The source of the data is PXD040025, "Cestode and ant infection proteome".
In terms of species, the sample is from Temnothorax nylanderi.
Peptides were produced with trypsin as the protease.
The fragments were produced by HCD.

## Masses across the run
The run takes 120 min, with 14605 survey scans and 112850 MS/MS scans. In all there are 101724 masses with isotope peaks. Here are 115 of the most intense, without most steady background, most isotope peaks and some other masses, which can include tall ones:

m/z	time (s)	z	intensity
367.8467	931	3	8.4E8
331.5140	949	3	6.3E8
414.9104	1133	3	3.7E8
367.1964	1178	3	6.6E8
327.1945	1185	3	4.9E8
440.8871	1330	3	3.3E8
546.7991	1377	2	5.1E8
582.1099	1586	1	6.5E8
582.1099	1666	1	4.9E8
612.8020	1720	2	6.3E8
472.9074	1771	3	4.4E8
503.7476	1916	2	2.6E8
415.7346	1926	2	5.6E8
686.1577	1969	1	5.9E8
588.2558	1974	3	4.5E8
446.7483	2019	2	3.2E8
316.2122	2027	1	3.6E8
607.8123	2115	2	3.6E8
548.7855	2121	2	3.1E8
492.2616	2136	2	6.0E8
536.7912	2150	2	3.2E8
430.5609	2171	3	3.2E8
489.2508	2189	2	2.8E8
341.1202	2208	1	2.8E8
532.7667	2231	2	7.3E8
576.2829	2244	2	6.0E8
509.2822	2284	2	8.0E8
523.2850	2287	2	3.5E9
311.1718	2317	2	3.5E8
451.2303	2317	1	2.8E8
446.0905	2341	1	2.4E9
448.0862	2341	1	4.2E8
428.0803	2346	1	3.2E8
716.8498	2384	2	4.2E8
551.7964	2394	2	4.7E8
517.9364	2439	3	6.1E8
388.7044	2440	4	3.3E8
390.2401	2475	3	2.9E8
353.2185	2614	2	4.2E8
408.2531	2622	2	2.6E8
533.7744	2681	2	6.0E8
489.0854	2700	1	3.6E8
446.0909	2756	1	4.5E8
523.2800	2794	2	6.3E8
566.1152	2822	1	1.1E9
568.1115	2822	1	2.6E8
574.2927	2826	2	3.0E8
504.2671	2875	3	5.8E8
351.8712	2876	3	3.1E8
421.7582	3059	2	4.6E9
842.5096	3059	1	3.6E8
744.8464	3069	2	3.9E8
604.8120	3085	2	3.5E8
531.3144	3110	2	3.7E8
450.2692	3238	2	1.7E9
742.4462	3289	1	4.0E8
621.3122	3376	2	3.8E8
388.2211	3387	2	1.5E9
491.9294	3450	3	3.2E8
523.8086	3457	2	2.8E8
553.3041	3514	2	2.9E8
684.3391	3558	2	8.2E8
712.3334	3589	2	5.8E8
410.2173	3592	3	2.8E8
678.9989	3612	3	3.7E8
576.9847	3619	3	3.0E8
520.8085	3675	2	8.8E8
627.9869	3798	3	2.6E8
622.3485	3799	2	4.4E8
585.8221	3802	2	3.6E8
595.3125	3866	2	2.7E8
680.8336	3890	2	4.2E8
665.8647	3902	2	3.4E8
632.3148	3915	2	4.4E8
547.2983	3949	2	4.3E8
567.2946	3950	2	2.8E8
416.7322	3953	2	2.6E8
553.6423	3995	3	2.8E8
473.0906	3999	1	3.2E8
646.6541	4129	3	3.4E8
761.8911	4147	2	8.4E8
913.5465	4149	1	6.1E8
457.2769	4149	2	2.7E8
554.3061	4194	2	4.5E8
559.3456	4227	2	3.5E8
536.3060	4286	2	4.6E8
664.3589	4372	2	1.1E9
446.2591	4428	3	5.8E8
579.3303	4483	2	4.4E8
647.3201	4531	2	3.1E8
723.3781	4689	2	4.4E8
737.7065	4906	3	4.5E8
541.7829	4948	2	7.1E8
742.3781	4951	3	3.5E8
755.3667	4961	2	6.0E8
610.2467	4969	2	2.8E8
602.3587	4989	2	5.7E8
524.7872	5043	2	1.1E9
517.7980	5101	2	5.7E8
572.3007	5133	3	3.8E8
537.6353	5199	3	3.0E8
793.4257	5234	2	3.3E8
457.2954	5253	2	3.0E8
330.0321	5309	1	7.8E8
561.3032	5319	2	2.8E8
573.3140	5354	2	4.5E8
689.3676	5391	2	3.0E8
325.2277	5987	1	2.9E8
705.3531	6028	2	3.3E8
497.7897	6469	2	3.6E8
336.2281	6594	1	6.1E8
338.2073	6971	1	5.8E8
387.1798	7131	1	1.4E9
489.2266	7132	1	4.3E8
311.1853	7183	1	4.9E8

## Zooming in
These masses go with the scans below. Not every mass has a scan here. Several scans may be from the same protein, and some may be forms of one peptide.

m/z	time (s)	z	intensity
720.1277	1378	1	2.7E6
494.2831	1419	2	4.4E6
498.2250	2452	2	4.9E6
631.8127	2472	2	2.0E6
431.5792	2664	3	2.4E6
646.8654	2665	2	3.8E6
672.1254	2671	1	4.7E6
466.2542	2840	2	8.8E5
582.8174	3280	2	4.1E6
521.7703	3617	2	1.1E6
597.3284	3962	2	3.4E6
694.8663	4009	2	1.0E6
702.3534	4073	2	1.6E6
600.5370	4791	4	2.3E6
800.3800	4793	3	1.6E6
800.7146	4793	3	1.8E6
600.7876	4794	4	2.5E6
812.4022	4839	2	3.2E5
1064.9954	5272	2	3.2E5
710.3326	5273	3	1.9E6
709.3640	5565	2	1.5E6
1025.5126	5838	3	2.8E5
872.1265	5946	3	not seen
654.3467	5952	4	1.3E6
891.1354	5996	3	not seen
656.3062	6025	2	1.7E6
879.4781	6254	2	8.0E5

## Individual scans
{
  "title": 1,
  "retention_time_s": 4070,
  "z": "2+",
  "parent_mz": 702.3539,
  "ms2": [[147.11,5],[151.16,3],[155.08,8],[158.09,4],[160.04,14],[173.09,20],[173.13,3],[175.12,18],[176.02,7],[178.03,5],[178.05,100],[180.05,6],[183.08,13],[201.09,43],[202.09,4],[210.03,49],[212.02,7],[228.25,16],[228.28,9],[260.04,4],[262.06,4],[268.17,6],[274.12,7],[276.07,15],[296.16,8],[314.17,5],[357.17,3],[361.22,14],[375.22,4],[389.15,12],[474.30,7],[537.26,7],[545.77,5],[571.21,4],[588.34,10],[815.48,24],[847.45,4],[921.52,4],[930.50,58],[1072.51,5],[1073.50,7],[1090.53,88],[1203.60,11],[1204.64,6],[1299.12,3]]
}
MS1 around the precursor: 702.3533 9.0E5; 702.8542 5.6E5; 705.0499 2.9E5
Top candidate: EAIC(+57.02)DINNLSVR (0.99)
Source protein: Fumarylacetoacetate hydrolase domain-containing protein 2 isoform X1 (LOC112465011, A0A6J1R1Y6, Temnothorax curvispinosus)
Labelled peaks: 158.09 -> y1-NH3, 173.09 -> a2, 175.12 -> y1, 183.08 -> b2-H2O, 201.09 -> b2, 274.12 -> internal IC(+57.02), 276.07 -> internal C(+57.02)D, 296.16 -> b3-H2O, 314.17 -> b3, 361.22 -> y3, 389.15 -> internal IC(+57.02)D, 474.30 -> y4, 537.26 -> y9-NH3 2+, 545.77 -> y9 2+, 588.34 -> y5, 815.48 -> y7, 930.50 -> y8, 1073.50 -> y9-NH3, 1090.53 -> y9

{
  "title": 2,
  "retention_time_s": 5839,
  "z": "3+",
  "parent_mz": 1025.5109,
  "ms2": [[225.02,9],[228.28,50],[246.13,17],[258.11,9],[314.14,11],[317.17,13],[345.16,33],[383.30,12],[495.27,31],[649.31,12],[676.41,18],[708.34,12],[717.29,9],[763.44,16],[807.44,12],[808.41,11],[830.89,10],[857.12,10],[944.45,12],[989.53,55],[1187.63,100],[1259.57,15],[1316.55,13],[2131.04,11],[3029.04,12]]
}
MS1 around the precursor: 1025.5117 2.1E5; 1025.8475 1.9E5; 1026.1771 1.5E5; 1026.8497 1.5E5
Top candidate: LAC(+57.02)IGLNYSGHC(+57.02)LEQGIPTPESPVVFSK selected as M+1 (0.50); or LAC(+57.02)IGLN(+0.98)YSGHC(+57.02)LEQGIPTPESPVVFSK (0.05)
A deamidated peptide is hard to tell from a heavier isotope of the unmodified one.
Source protein: Fumarylacetoacetate hydrolase domain-containing protein 2 isoform X1 (LOC112465011, A0A6J1R1Y6, Temnothorax curvispinosus), if the peptide is right
Labelled peaks, assuming the first: 258.11 -> internal EQ, 314.14 -> internal PES, 317.17 -> a3, 345.16 -> b3, 495.27 -> y9 2+, 676.41 -> y6, 763.44 -> y7, 989.53 -> y9, 1187.63 -> y11

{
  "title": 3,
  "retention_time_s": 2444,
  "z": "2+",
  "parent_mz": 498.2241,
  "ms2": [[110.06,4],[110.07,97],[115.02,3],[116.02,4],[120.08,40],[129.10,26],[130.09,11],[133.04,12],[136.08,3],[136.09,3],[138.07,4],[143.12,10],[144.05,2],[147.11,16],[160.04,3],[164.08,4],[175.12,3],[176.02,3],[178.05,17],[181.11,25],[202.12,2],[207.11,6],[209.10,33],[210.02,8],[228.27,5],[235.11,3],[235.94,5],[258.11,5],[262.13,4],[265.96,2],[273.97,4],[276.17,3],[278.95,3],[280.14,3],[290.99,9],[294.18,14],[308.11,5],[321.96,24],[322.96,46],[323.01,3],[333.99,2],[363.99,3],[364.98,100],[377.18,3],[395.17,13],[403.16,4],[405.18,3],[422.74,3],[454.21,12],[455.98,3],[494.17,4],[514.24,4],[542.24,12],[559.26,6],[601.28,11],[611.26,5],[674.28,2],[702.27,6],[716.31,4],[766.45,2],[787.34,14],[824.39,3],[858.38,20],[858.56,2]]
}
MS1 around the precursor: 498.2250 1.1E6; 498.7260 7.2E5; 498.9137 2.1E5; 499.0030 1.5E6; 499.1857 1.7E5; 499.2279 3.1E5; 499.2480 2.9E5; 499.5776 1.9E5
Top candidate: HAADFC(+57.02)FK (0.99)
Source protein: Sorbitol dehydrogenase (LOC112460982, A0A6J1QHD1, Temnothorax curvispinosus)
Labelled peaks: 110.07 -> Imm-H, 120.08 -> Imm-F, 129.10 -> y1-H2O, 130.09 -> y1-NH3, 133.04 -> Imm-C(cam), 147.11 -> y1, 181.11 -> a2, 209.10 -> b2, 258.11 -> internal AAD, 262.13 -> b3-H2O, 276.17 -> y2-H2O, 280.14 -> b3, 294.18 -> y2, 308.11 -> internal FC(+57.02), 395.17 -> b4, 405.18 -> internal AADF, 454.21 -> y3, 494.17 -> internal ADFC(+57.02), 514.24 -> a5, 542.24 -> b5, 601.28 -> y4, 702.27 -> b6, 716.31 -> y5, 787.34 -> y6, 858.38 -> y7

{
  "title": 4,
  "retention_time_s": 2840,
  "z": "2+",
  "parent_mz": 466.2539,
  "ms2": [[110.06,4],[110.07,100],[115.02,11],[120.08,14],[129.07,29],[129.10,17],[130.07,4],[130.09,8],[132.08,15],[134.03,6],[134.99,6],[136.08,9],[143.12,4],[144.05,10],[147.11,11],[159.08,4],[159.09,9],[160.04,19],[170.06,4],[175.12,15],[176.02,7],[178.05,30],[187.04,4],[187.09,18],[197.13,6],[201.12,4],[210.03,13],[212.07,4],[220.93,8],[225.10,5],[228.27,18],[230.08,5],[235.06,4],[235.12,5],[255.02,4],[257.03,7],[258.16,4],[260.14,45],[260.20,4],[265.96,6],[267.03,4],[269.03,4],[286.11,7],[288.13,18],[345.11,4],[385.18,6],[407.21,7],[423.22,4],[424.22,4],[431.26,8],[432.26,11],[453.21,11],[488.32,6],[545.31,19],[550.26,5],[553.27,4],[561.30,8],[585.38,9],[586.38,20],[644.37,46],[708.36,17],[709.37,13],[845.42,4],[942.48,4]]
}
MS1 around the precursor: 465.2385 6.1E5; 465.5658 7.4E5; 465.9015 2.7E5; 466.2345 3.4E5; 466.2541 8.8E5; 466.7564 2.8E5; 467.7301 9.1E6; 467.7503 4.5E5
Top candidate: TWVNGNLK (0.85)
Source protein: Fumarylacetoacetate hydrolase domain-containing protein 2 isoform X1 (LOC112465011, A0A6J1R1Y6, Temnothorax curvispinosus)
Labelled peaks: 129.10 -> y1-H2O, 130.09 -> y1-NH3, 147.11 -> y1, 159.09 -> Imm-W, 260.14 -> a2, 260.20 -> y2, 288.13 -> b2, 385.18 -> internal VNGN, 407.21 -> y7-NH3 2+, 431.26 -> y4, 545.31 -> y5, 644.37 -> y6

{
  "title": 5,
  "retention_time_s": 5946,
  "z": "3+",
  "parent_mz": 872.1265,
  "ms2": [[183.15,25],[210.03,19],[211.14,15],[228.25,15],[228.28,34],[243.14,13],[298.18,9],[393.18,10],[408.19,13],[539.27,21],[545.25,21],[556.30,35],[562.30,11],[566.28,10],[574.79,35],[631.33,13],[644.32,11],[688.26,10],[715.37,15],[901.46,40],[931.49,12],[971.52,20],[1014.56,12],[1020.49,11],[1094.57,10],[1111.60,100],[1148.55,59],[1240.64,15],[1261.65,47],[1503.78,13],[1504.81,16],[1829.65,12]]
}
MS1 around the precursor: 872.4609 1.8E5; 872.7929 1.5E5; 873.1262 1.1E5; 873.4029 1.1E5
Top candidate: LPDHVSLEEGALLEPLSVAVHTC(+57.02)K (0.99)
Source protein: Sorbitol dehydrogenase (LOC112460982, A0A6J1QHD1, Temnothorax curvispinosus)
Labelled peaks: 183.15 -> a2, 211.14 -> b2, 243.14 -> internal LE, 298.18 -> a3, 408.19 -> y3, 539.27 -> b10 2+, 545.25 -> y4, 556.30 -> y10 2+, 562.30 -> b5, 574.79 -> b11 2+, 631.33 -> b12 2+, 644.32 -> y5, 715.37 -> y6, 901.46 -> y8, 1014.56 -> y9, 1020.49 -> b9, 1094.57 -> y10-NH3, 1111.60 -> y10, 1148.55 -> b11, 1240.64 -> y11, 1261.65 -> b12, 1503.78 -> b14

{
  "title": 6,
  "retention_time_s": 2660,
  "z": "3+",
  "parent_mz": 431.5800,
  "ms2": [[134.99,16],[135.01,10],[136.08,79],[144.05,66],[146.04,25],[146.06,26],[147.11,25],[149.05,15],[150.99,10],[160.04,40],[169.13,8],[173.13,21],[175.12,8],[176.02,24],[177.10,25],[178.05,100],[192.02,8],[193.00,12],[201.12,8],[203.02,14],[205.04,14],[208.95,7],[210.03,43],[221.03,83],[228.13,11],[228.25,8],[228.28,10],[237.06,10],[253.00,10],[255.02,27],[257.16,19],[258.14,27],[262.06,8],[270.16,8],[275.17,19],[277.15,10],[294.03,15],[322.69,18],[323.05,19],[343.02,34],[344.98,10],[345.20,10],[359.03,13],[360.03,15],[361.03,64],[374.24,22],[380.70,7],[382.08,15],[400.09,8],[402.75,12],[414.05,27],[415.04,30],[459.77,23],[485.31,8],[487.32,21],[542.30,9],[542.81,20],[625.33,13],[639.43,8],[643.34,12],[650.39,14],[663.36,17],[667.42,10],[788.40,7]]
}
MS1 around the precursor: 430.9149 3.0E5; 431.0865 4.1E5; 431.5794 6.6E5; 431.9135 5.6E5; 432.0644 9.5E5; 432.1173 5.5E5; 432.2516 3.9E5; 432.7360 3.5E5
Top candidate: KLGADGTYLVQK (0.99)
Source protein: Sorbitol dehydrogenase (LOC112460982, A0A6J1QHD1, Temnothorax curvispinosus)
Labelled peaks: 136.08 -> Imm-Y, 147.11 -> y1, 257.16 -> y2-H2O, 258.14 -> y2-NH3, 275.17 -> y2, 374.24 -> y3, 487.32 -> y4, 542.30 -> b6, 625.33 -> b7-H2O, 643.34 -> b7, 650.39 -> y5, 788.40 -> b8-H2O

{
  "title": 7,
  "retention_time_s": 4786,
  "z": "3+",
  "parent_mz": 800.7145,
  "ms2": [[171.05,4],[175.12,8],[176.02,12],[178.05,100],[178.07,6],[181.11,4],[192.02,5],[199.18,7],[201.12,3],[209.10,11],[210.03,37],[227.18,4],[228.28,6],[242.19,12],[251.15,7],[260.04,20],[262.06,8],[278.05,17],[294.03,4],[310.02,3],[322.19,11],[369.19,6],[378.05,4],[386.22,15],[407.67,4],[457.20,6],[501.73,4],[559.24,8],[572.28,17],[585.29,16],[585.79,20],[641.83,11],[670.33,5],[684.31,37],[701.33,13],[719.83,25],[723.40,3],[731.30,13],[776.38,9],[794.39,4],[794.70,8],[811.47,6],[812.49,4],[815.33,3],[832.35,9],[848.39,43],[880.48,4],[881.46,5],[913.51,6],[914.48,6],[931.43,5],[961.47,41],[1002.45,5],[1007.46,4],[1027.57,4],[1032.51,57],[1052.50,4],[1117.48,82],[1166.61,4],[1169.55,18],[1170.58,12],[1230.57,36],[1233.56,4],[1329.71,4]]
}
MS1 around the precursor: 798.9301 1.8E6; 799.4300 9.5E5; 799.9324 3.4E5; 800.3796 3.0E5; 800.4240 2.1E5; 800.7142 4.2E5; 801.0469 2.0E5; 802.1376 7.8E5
Top candidate: NRSEEDTVADIHAIFEGEPNR selected as M+1 (0.99)
Source protein: Sorbitol dehydrogenase (LOC112460982, A0A6J1QHD1, Temnothorax curvispinosus)
Labelled peaks: 175.12 -> y1, 181.11 -> internal HA-CO, 201.12 -> internal TV, 209.10 -> internal HA, 251.15 -> internal IH, 322.19 -> internal IHA, 369.19 -> y3-NH3, 386.22 -> y3, 407.67 -> b7-H2O 2+, 457.20 -> b8-H2O 2+, 501.73 -> b9 2+, 559.24 -> b10 2+, 572.28 -> y5, 585.29 -> y10 2+, 585.79 -> y10 2+ isotope, 641.83 -> y11 2+, 684.31 -> b12 2+, 701.33 -> y6, 719.83 -> b13 2+, 731.30 -> b6, 776.38 -> b14 2+, 794.39 -> prec-H2O 3+, 794.70 -> prec-NH3 3+, 815.33 -> b7-NH3, 832.35 -> b7, 848.39 -> y7, 931.43 -> b8, 961.47 -> y8, 1002.45 -> b9, 1007.46 -> b18 2+, 1032.51 -> y9, 1117.48 -> b10, 1169.55 -> y10, 1230.57 -> b11

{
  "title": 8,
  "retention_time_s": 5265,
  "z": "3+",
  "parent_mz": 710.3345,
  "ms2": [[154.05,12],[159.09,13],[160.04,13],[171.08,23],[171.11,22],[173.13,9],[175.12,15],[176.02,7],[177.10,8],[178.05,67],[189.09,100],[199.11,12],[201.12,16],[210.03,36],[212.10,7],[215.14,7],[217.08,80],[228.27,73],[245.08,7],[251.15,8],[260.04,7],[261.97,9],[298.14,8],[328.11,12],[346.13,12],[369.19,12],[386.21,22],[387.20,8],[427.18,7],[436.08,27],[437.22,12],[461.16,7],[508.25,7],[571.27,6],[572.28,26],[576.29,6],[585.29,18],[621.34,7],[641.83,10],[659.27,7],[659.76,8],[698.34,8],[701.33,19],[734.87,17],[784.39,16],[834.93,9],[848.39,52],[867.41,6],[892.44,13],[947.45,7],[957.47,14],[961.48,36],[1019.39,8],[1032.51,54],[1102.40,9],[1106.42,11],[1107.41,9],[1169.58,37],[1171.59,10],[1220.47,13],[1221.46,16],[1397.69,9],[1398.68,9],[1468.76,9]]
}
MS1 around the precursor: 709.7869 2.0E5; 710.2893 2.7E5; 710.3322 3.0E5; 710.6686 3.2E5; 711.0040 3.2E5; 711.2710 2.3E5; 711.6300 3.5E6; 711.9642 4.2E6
Top candidate: SEEDTVADIHAIFEGEPNR (0.99)
Source protein: Sorbitol dehydrogenase (LOC112460982, A0A6J1QHD1, Temnothorax curvispinosus)
Labelled peaks: 171.11 -> internal VA, 173.13 -> internal TV-CO, 175.12 -> y1, 189.09 -> a2, 201.12 -> internal TV, 212.10 -> internal PN, 217.08 -> b2, 245.08 -> internal ED, 251.15 -> internal IH, 328.11 -> b3-H2O, 346.13 -> b3, 369.19 -> y3-NH3, 386.21 -> y3, 437.22 -> internal ADIH, 461.16 -> b4, 508.25 -> y9-NH3 2+, 572.28 -> y5, 576.29 -> y10-H2O 2+, 585.29 -> y10 2+, 641.83 -> y11 2+, 701.33 -> y6, 734.87 -> y13 2+, 784.39 -> y14 2+, 834.93 -> y15 2+, 848.39 -> y7, 892.44 -> y16 2+, 961.48 -> y8, 1032.51 -> y9, 1169.58 -> y10, 1397.69 -> y12

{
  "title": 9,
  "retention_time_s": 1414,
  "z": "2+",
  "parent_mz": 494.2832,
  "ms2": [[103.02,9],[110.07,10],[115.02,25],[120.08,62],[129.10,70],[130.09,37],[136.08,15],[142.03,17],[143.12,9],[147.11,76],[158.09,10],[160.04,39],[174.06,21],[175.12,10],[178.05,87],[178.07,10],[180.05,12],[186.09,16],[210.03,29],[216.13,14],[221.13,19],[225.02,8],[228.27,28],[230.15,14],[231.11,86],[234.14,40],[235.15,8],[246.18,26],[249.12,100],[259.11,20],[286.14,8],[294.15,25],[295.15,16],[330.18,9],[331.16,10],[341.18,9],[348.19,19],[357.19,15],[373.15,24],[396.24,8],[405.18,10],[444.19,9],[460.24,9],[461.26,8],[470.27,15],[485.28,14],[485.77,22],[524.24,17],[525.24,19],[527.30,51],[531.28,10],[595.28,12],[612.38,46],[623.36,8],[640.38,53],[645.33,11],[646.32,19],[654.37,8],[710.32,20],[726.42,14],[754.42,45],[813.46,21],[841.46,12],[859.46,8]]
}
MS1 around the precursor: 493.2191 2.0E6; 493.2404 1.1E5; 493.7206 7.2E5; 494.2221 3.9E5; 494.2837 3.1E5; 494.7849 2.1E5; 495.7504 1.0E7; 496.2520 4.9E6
Top candidate: RAEIGINSK (0.99)
Source protein: Sorbitol dehydrogenase (LOC112460982, A0A6J1QHD1, Temnothorax curvispinosus)
Labelled peaks: 129.10 -> y1-H2O, 130.09 -> y1-NH3, 147.11 -> y1, 216.13 -> y2-H2O, 234.14 -> y2, 330.18 -> y3-H2O, 331.16 -> y3-NH3, 348.19 -> y3, 357.19 -> b3, 470.27 -> b4, 485.28 -> prec-H2O 2+, 485.77 -> prec-NH3 2+, 527.30 -> b5, 612.38 -> a6, 623.36 -> b6-NH3, 640.38 -> b6, 754.42 -> b7, 813.46 -> a8, 841.46 -> b8

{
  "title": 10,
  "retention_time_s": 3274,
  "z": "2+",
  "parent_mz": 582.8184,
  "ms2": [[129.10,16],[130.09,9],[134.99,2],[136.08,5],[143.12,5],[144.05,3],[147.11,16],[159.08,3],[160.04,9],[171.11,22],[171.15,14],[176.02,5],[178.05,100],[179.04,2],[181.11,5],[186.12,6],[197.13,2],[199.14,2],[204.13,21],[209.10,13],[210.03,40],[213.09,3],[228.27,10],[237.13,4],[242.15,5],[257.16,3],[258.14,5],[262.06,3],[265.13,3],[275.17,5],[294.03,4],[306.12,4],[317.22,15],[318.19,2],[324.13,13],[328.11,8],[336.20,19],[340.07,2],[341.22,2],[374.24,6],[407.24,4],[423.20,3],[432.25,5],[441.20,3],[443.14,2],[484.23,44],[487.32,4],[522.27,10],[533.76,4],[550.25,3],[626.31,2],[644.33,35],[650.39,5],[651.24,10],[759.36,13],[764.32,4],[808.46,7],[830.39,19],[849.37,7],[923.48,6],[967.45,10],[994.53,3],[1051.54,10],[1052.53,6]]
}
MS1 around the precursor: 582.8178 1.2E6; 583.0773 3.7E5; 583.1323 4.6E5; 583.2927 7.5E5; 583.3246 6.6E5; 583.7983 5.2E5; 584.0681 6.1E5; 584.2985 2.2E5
Compared with scan 6, this peptide measures about 128.10 Da lighter. Shared peaks include that scan's y1, y2, y3, y4 and y5.
Top candidate: LGADGTYLVQK (0.99)
Source protein: Sorbitol dehydrogenase (LOC112460982, A0A6J1QHD1, Temnothorax curvispinosus)
Labelled peaks: 129.10 -> y1-H2O, 130.09 -> y1-NH3, 136.08 -> Imm-Y, 143.12 -> a2, 147.11 -> y1, 171.11 -> b2, 242.15 -> b3, 257.16 -> y2-H2O, 258.14 -> y2-NH3, 275.17 -> y2, 374.24 -> y3, 487.32 -> y4, 650.39 -> y5, 808.46 -> y7, 923.48 -> y8, 994.53 -> y9, 1051.54 -> y10

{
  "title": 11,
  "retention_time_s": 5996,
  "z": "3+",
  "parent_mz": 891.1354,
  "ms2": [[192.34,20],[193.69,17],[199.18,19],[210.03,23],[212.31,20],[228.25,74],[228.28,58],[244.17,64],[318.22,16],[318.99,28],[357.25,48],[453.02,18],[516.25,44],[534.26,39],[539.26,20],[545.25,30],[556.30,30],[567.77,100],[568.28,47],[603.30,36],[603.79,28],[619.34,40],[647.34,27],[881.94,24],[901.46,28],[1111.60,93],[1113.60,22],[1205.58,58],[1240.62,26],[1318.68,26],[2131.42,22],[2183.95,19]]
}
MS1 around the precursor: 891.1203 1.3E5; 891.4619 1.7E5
Top candidate: no confident match

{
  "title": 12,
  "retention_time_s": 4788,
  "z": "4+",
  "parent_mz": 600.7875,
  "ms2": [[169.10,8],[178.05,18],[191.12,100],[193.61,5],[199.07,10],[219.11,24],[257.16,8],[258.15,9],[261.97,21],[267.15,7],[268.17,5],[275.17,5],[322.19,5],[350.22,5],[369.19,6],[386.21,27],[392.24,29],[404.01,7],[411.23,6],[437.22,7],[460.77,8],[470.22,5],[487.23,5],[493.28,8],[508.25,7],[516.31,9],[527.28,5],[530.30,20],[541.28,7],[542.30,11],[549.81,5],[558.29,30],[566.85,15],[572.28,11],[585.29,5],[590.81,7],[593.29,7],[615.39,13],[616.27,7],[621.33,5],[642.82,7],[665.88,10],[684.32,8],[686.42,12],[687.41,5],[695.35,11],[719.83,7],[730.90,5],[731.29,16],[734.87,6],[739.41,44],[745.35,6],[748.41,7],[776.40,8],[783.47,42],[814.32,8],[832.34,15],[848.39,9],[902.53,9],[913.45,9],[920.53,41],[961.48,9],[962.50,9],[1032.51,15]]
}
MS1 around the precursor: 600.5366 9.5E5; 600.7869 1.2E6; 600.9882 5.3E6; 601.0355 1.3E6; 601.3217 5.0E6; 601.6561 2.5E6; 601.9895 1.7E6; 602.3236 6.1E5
Top candidate: NRSEEDTVADIHAIFEGEPNR selected as M+1 (0.99)
Source protein: Sorbitol dehydrogenase (LOC112460982, A0A6J1QHD1, Temnothorax curvispinosus)
Labelled peaks: 193.61 -> y3 2+, 322.19 -> internal IHA, 369.19 -> y3-NH3, 386.21 -> y3, 437.22 -> internal ADIH, 487.23 -> b4, 508.25 -> y9-NH3 2+, 572.28 -> y5, 585.29 -> y10 2+, 616.27 -> b5, 684.32 -> b12 2+, 719.83 -> b13 2+, 731.29 -> b6, 734.87 -> y13 2+, 814.32 -> b7-H2O, 832.34 -> b7, 848.39 -> y7, 961.48 -> y8, 1032.51 -> y9

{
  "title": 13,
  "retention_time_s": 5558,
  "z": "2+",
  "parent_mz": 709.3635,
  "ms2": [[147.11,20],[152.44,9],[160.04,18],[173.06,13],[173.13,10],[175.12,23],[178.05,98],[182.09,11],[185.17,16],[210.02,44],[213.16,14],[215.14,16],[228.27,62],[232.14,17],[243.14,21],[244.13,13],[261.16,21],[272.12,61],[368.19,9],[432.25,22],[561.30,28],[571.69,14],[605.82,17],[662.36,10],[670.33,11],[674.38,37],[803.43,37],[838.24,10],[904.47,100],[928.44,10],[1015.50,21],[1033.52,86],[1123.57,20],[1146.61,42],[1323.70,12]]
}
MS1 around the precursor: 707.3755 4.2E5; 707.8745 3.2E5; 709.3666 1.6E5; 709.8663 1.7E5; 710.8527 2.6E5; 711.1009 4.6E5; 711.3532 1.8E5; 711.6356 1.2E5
Top candidate: GDVLETEIESLGR (0.99)
Source protein: Fumarylacetoacetate hydrolase domain-containing protein 2 isoform X1 (LOC112465011, A0A6J1R1Y6, Temnothorax curvispinosus)
Labelled peaks: 173.06 -> b2, 175.12 -> y1, 185.17 -> internal VL-CO, 213.16 -> internal VL, 215.14 -> internal LE-CO, 232.14 -> y2, 243.14 -> internal LE, 244.13 -> a3, 272.12 -> b3, 432.25 -> y4, 561.30 -> y5, 674.38 -> y6, 803.43 -> y7, 904.47 -> y8, 1015.50 -> y9-H2O, 1033.52 -> y9, 1146.61 -> y10

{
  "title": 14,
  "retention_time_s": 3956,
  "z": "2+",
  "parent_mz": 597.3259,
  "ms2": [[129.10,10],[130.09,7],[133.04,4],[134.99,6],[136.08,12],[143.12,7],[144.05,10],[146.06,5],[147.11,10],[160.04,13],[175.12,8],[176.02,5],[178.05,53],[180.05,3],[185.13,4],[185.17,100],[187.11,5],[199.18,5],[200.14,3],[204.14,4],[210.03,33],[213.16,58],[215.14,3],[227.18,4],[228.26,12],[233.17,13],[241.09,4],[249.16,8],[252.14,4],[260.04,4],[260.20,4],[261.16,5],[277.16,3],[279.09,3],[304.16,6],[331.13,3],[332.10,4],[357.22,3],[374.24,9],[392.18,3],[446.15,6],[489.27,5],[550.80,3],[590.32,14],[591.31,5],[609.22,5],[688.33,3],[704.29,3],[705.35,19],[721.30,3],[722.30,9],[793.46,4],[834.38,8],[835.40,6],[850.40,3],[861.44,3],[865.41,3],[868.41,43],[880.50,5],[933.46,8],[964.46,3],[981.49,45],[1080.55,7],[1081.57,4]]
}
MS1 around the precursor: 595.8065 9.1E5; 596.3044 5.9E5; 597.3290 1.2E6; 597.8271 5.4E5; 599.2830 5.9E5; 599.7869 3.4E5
Top candidate: IVIYDTDNLK (0.99)
Source protein: Uncharacterized protein LOC112458376 (LOC112458376, A0A6J1Q6B7, Temnothorax curvispinosus)
Labelled peaks: 129.10 -> y1-H2O, 130.09 -> y1-NH3, 136.08 -> Imm-Y, 147.11 -> y1, 185.17 -> a2, 213.16 -> b2, 249.16 -> internal IY-CO, 260.20 -> y2, 277.16 -> internal IY, 357.22 -> y3-NH3, 374.24 -> y3, 392.18 -> internal IYD, 446.15 -> internal DTDN, 489.27 -> y4, 590.32 -> y5, 705.35 -> y6, 850.40 -> y7-H2O, 868.41 -> y7, 964.46 -> y8-NH3, 981.49 -> y8, 1080.55 -> y9

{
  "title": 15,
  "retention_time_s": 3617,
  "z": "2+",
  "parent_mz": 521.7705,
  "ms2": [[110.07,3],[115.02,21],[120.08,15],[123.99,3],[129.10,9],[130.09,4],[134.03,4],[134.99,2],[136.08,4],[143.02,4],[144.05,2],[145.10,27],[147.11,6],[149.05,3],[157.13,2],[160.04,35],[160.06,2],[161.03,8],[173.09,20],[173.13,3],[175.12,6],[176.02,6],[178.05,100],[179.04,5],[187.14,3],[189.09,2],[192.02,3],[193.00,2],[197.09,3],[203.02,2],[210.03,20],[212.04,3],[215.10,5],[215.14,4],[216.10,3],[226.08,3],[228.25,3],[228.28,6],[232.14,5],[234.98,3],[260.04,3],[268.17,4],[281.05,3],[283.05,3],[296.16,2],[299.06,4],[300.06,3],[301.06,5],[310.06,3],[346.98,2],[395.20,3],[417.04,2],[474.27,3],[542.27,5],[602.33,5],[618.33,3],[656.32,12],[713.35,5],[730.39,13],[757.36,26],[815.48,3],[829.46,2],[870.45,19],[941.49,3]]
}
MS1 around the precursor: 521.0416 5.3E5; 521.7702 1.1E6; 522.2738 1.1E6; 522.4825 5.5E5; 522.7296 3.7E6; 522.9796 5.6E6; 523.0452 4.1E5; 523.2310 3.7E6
Top candidate: TALTNFGYR (0.99)
Source protein: Programmed cell death protein 6 isoform X1 (LOC112453606, A0A6J1PLJ1, Temnothorax curvispinosus)
Labelled peaks: 120.08 -> Imm-F, 136.08 -> Imm-Y, 145.10 -> a2, 173.09 -> b2, 175.12 -> y1, 268.17 -> b3-H2O, 395.20 -> y3, 542.27 -> y4, 656.32 -> y5, 757.36 -> y6, 870.45 -> y7, 941.49 -> y8

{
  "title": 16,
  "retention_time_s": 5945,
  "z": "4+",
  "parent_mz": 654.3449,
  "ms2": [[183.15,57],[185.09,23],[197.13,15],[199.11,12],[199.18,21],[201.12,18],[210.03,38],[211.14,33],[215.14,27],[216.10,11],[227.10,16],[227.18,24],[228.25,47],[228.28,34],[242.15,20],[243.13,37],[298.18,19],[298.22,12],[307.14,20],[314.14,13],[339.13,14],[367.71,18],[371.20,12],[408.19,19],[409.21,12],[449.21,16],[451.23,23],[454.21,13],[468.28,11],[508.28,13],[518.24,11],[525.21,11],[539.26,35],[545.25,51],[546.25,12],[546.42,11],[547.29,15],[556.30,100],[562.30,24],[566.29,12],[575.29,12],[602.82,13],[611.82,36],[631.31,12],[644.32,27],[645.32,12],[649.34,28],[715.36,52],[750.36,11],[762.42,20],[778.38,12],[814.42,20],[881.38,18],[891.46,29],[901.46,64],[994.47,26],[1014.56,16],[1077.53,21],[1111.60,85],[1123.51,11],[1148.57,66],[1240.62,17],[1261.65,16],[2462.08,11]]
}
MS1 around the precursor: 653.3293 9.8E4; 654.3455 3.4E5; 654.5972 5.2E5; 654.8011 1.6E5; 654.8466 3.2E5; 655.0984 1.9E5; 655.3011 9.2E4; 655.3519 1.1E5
Same neutral mass as scan 5, in a different charge state and at about the same time. Recurring here: that scan's y4, y5, y6, y8, y9, y10, y10 2+ and y11.
Top candidate: LPDHVSLEEGALLEPLSVAVHTC(+57.02)K (0.99)
Source protein: Sorbitol dehydrogenase (LOC112460982, A0A6J1QHD1, Temnothorax curvispinosus)
Labelled peaks: 183.15 -> a2, 199.11 -> internal EP-CO, 199.18 -> internal LL-CO, 201.12 -> internal SL, 211.14 -> b2, 215.14 -> internal LE-CO, 227.10 -> internal EP, 227.18 -> internal LL, 242.15 -> internal GAL, 243.13 -> internal LE, 298.18 -> a3, 298.22 -> internal ALL, 307.14 -> y2, 371.20 -> y10 3+, 408.19 -> y3, 449.21 -> internal PDHV, 451.23 -> y8 2+, 468.28 -> internal PLSVA, 539.26 -> b10 2+, 545.25 -> y4, 547.29 -> y10-H2O 2+, 556.30 -> y10 2+, 562.30 -> b5, 611.82 -> y11-H2O 2+, 644.32 -> y5, 649.34 -> b6, 715.36 -> y6, 762.42 -> b7, 814.42 -> y7, 891.46 -> b8, 901.46 -> y8, 1014.56 -> y9, 1077.53 -> b10, 1111.60 -> y10, 1148.57 -> b11, 1240.62 -> y11, 1261.65 -> b12

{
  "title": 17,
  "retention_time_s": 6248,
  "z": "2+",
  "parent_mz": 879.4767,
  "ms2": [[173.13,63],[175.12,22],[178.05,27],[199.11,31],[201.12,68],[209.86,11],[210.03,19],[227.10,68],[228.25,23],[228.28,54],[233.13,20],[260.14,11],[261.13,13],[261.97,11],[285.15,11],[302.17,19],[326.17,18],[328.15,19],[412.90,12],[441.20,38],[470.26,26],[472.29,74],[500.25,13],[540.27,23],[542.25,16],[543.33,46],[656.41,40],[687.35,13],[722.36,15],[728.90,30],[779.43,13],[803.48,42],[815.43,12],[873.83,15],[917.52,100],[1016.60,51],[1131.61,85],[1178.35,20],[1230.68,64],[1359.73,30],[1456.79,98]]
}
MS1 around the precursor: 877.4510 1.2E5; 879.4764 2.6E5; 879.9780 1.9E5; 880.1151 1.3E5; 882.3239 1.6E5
Top candidate: SITPEVDVNFLAPVTR (0.99)
Source protein: Fumarylacetoacetate hydrolase domain-containing protein 2 isoform X1 (LOC112465011, A0A6J1R1Y6, Temnothorax curvispinosus)
Labelled peaks: 173.13 -> a2, 175.12 -> y1, 199.11 -> internal TP, 201.12 -> b2, 227.10 -> internal PE, 302.17 -> b3, 326.17 -> internal PEV, 328.15 -> internal TPE, 441.20 -> internal PEVD, 472.29 -> y4, 540.27 -> internal PEVDV, 543.33 -> y5, 656.41 -> y6, 728.90 -> y13 2+, 779.43 -> y14 2+, 803.48 -> y7, 917.52 -> y8, 1016.60 -> y9, 1131.61 -> y10, 1230.68 -> y11, 1359.73 -> y12, 1456.79 -> y13

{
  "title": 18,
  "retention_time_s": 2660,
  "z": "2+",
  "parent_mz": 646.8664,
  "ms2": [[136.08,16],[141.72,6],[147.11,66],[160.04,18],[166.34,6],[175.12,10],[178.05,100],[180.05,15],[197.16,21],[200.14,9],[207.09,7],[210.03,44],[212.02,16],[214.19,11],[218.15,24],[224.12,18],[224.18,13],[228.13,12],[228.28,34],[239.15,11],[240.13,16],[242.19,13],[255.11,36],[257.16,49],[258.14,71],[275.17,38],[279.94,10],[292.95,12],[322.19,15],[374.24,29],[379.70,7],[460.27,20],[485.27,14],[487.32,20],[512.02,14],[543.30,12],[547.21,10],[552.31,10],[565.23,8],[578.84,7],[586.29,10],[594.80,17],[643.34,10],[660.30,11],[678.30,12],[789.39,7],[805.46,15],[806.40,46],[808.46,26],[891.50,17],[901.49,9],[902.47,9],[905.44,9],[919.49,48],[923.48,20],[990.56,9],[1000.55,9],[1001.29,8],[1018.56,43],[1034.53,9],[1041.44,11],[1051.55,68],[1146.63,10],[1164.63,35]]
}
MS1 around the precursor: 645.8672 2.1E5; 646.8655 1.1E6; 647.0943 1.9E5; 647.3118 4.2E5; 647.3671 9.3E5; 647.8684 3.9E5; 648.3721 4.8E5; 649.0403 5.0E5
The same neutral mass as scan 6, in a different charge state and at about the same time. Shared peaks include that scan's b7, y1, y2, y3 and y4.
Top candidate: KLGADGTYLVQK (0.99)
Source protein: Sorbitol dehydrogenase (LOC112460982, A0A6J1QHD1, Temnothorax curvispinosus)
Labelled peaks: 136.08 -> Imm-Y, 147.11 -> y1, 200.14 -> internal VQ-CO, 214.19 -> a2, 224.18 -> b2-H2O, 228.13 -> internal VQ, 242.19 -> b2, 257.16 -> y2-H2O, 258.14 -> y2-NH3, 275.17 -> y2, 374.24 -> y3, 485.27 -> b5, 487.32 -> y4, 643.34 -> b7, 789.39 -> b8-NH3, 806.40 -> b8, 808.46 -> y7, 891.50 -> a9, 901.49 -> b9-H2O, 902.47 -> b9-NH3, 919.49 -> b9, 923.48 -> y8, 990.56 -> a10, 1000.55 -> b10-H2O, 1018.56 -> b10, 1034.53 -> y10-NH3, 1051.55 -> y10, 1146.63 -> b11, 1164.63 -> y11

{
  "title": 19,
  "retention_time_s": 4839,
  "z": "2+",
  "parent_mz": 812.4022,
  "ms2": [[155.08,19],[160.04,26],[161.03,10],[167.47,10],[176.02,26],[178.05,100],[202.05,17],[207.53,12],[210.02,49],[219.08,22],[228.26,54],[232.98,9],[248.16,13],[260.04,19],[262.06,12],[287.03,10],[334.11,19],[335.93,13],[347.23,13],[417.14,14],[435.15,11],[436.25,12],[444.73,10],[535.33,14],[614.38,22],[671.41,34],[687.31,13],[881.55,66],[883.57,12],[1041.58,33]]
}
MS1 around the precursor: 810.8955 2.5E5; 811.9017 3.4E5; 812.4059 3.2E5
Top candidate: AM(+15.99)DTFC(+57.02)PLGPAVVTK selected as M+1 (0.99)
Source protein: Fumarylacetoacetate hydrolase domain-containing protein 2 isoform X1 (LOC112465011, A0A6J1R1Y6, Temnothorax curvispinosus)
Labelled peaks: 155.08 -> b2-CH4SO, 219.08 -> b2, 248.16 -> y2, 334.11 -> b3, 347.23 -> y3, 417.14 -> b4-H2O, 435.15 -> b4, 436.25 -> internal PLGPA, 614.38 -> y6, 671.41 -> y7, 881.55 -> y9, 1041.58 -> y10

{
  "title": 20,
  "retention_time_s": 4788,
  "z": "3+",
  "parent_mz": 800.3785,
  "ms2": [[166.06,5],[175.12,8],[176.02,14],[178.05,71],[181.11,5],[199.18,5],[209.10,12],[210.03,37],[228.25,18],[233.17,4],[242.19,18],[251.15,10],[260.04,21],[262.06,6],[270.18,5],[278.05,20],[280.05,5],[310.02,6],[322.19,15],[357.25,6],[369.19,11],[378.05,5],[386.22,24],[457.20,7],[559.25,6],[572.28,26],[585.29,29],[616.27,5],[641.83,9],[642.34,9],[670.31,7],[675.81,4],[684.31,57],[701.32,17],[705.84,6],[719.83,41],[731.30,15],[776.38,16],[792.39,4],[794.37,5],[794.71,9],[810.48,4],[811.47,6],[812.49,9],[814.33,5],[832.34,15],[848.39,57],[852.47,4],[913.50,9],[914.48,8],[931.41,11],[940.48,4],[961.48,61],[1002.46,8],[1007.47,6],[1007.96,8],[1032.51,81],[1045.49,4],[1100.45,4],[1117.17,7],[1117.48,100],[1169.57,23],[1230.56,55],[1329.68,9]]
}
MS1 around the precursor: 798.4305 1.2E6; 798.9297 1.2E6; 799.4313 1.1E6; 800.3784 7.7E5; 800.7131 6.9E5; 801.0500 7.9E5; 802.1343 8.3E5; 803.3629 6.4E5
Relative to scan 8, the neutral mass is about 270.13 Da heavier. Shared peaks include that scan's y5, y6, y7, y8, y9, y10, y10 2+ and y11 2+. Moved by the same mass: scan 8's b3 to 616.27 (b5 here), b4 to 731.30 (b6 here).
Top candidate: NRSEEDTVADIHAIFEGEPNR (0.99)
Source protein: Sorbitol dehydrogenase (LOC112460982, A0A6J1QHD1, Temnothorax curvispinosus)
Labelled peaks: 175.12 -> y1, 181.11 -> internal HA-CO, 209.10 -> internal HA, 251.15 -> internal IH, 322.19 -> internal IHA, 369.19 -> y3-NH3, 386.22 -> y3, 457.20 -> b8-H2O 2+, 559.25 -> b10 2+, 572.28 -> y5, 585.29 -> y10 2+, 616.27 -> b5, 641.83 -> y11 2+, 642.34 -> y11 2+ isotope, 675.81 -> b12-NH3 2+, 684.31 -> b12 2+, 701.32 -> y6, 719.83 -> b13 2+, 731.30 -> b6, 776.38 -> b14 2+, 794.37 -> prec-H2O 3+, 794.71 -> prec-NH3 3+, 814.33 -> b7-H2O, 832.34 -> b7, 848.39 -> y7, 931.41 -> b8, 961.48 -> y8, 1002.46 -> b9, 1007.47 -> b18 2+, 1032.51 -> y9, 1100.45 -> b10-NH3, 1117.48 -> b10, 1169.57 -> y10, 1230.56 -> b11

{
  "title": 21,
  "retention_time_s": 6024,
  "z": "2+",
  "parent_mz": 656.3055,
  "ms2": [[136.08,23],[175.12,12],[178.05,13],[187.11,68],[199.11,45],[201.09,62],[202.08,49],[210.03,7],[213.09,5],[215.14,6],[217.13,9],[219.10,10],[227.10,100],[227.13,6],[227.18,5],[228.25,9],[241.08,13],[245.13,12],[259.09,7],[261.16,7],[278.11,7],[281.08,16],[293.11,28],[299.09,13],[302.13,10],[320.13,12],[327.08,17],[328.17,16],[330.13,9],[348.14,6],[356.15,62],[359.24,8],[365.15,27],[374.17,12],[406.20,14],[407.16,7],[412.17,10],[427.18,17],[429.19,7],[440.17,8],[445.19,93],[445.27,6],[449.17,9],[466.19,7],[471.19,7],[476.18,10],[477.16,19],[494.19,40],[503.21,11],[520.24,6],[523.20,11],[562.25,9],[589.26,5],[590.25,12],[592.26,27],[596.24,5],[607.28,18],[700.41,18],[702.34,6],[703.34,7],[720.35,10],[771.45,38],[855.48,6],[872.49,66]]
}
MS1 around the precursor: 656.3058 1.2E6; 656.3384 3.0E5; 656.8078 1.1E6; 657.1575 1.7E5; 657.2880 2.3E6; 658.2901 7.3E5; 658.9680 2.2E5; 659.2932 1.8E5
Top candidate: SNYEILFPEEA (0.90)
Source protein: Uncharacterized protein LOC112458376 (LOC112458376, A0A6J1Q6B7, Temnothorax curvispinosus)
Labelled peaks: 136.08 -> Imm-Y, 201.09 -> y2-H2O, 202.08 -> b2, 219.10 -> y2, 330.13 -> y3-H2O, 348.14 -> y3, 356.15 -> internal PEE, 365.15 -> b3, 374.17 -> internal FPE, 406.20 -> internal YEI, 407.16 -> internal NYE, 427.18 -> y4-H2O, 445.19 -> y4, 466.19 -> a4, 476.18 -> b4-H2O, 477.16 -> b4-NH3, 494.19 -> b4, 503.21 -> internal FPEE, 520.24 -> internal NYEI, 589.26 -> b5-H2O, 590.25 -> b5-NH3, 592.26 -> y5, 607.28 -> b5, 702.34 -> b6-H2O

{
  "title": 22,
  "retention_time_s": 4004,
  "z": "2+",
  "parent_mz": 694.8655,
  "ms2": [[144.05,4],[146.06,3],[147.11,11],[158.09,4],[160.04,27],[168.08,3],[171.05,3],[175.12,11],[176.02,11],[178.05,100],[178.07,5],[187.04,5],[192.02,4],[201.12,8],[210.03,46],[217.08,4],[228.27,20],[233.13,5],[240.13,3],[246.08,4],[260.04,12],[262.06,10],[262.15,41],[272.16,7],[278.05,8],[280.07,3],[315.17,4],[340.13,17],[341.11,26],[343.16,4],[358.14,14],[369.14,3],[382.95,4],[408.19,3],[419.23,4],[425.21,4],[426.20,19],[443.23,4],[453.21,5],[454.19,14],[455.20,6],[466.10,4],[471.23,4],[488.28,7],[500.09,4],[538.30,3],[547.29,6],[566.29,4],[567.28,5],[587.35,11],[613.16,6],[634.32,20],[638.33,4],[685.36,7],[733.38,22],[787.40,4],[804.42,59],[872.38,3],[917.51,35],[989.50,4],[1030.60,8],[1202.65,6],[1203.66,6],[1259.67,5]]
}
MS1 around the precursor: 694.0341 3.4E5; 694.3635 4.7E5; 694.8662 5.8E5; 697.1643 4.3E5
Top candidate: QGGDIIAVSAVDSR selected as M+1 (0.99)
Source protein: Fumarylacetoacetate hydrolase domain-containing protein 2 isoform X1 (LOC112465011, A0A6J1R1Y6, Temnothorax curvispinosus)
Labelled peaks: 158.09 -> a2, 168.08 -> b2-H2O, 175.12 -> y1, 262.15 -> y2, 340.13 -> b4-H2O, 341.11 -> b4-NH3, 343.16 -> internal GGDI, 358.14 -> b4, 443.23 -> a5, 453.21 -> b5-H2O, 454.19 -> b5-NH3, 471.23 -> b5, 547.29 -> y5, 566.29 -> b6-H2O, 567.28 -> b6-NH3, 634.32 -> y6, 685.36 -> prec-H2O 2+, 733.38 -> y7, 787.40 -> y8-NH3, 804.42 -> y8, 917.51 -> y9, 1030.60 -> y10, 1202.65 -> y12, 1203.66 -> y12 isotope, 1259.67 -> y13

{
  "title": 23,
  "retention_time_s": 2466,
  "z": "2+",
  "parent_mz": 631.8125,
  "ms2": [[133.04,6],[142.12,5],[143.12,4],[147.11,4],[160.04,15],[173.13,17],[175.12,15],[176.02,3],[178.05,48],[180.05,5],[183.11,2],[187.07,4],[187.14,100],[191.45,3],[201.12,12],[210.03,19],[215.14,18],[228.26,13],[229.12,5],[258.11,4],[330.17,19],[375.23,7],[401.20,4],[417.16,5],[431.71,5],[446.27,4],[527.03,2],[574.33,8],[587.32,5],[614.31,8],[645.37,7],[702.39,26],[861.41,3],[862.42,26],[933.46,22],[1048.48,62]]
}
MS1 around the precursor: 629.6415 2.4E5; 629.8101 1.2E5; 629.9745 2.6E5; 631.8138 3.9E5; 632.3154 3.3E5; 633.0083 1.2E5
Top candidate: TIDAC(+57.02)GAQASIR (0.99)
Source protein: Sorbitol dehydrogenase (LOC112460982, A0A6J1QHD1, Temnothorax curvispinosus)
Labelled peaks: 133.04 -> Imm-C(cam), 173.13 -> internal SI-CO, 175.12 -> y1, 187.07 -> internal DA, 187.14 -> a2, 201.12 -> internal SI, 215.14 -> b2, 229.12 -> internal ID, 330.17 -> b3, 375.23 -> y3, 401.20 -> b4, 417.16 -> internal C(+57.02)GAQ, 431.71 -> y8 2+, 446.27 -> y4, 574.33 -> y5, 645.37 -> y6, 702.39 -> y7, 862.42 -> y8, 933.46 -> y9, 1048.48 -> y10

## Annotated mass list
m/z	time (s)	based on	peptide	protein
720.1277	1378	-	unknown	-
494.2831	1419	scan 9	RAEIGINSK	Sorbitol dehydrogenase (A0A6J1QHD1)
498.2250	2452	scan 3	HAADFC(+57.02)FK	Sorbitol dehydrogenase (A0A6J1QHD1)
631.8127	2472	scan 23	TIDAC(+57.02)GAQASIR	Sorbitol dehydrogenase (A0A6J1QHD1)
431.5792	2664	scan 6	KLGADGTYLVQK	Sorbitol dehydrogenase (A0A6J1QHD1)
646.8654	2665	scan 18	KLGADGTYLVQK	Sorbitol dehydrogenase (A0A6J1QHD1)
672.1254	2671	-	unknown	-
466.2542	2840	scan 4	TWVNGNLK	Fumarylacetoacetate hydrolase domain-containing protein 2 isoform X1 (A0A6J1R1Y6)
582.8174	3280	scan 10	LGADGTYLVQK	Sorbitol dehydrogenase (A0A6J1QHD1)
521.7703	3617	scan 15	TALTNFGYR	Programmed cell death protein 6 isoform X1 (A0A6J1PLJ1)
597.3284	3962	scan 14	IVIYDTDNLK	Uncharacterized protein LOC112458376 (A0A6J1Q6B7)
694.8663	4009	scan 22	QGGDIIAVSAVDSR selected as M+1	Fumarylacetoacetate hydrolase domain-containing protein 2 isoform X1 (A0A6J1R1Y6)
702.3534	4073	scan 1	EAIC(+57.02)DINNLSVR	Fumarylacetoacetate hydrolase domain-containing protein 2 isoform X1 (A0A6J1R1Y6)
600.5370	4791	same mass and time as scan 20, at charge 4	NRSEEDTVADIHAIFEGEPNR	Sorbitol dehydrogenase (A0A6J1QHD1)
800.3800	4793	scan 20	NRSEEDTVADIHAIFEGEPNR	Sorbitol dehydrogenase (A0A6J1QHD1)
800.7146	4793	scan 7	NRSEEDTVADIHAIFEGEPNR selected as M+1	Sorbitol dehydrogenase (A0A6J1QHD1)
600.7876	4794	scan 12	NRSEEDTVADIHAIFEGEPNR selected as M+1	Sorbitol dehydrogenase (A0A6J1QHD1)
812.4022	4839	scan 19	AM(+15.99)DTFC(+57.02)PLGPAVVTK selected as M+1	Fumarylacetoacetate hydrolase domain-containing protein 2 isoform X1 (A0A6J1R1Y6)
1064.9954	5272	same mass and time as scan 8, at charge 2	SEEDTVADIHAIFEGEPNR	Sorbitol dehydrogenase (A0A6J1QHD1)
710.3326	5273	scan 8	SEEDTVADIHAIFEGEPNR	Sorbitol dehydrogenase (A0A6J1QHD1)
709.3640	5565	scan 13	GDVLETEIESLGR	Fumarylacetoacetate hydrolase domain-containing protein 2 isoform X1 (A0A6J1R1Y6)
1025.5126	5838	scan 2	LAC(+57.02)IGLNYSGHC(+57.02)LEQGIPTPESPVVFSK selected as M+1 (only a guess)	Fumarylacetoacetate hydrolase domain-containing protein 2 isoform X1 (A0A6J1R1Y6), if the peptide is right
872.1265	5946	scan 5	LPDHVSLEEGALLEPLSVAVHTC(+57.02)K	Sorbitol dehydrogenase (A0A6J1QHD1)
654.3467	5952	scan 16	LPDHVSLEEGALLEPLSVAVHTC(+57.02)K	Sorbitol dehydrogenase (A0A6J1QHD1)
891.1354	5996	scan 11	unknown	-
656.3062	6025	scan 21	SNYEILFPEEA	Uncharacterized protein LOC112458376 (A0A6J1Q6B7)
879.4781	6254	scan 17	SITPEVDVNFLAPVTR	Fumarylacetoacetate hydrolase domain-containing protein 2 isoform X1 (A0A6J1R1Y6)

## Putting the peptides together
- Scans 1, 4, 13, 17, 19 and 22: 6 peptides of Fumarylacetoacetate hydrolase domain-containing protein 2 isoform X1 (LOC112465011, A0A6J1R1Y6, Temnothorax curvispinosus). These scans cover residues 70-83, 123-138, 245-279 and 331-343 of its 349 residues. Scan 2 may belong here too.
- Scans 3, 5, 6, 7, 8, 9, 10, 12, 16, 18, 20 and 23: 8 peptides of Sorbitol dehydrogenase (LOC112460982, A0A6J1QHD1, Temnothorax curvispinosus). These scans cover residues 14-54 and 94-138 of its 233 residues.
- Scans 14 and 21: 2 peptides of Uncharacterized protein LOC112458376 (LOC112458376, A0A6J1Q6B7, Temnothorax curvispinosus). These scans cover residues 67-76 and 230-240 of its 240 residues.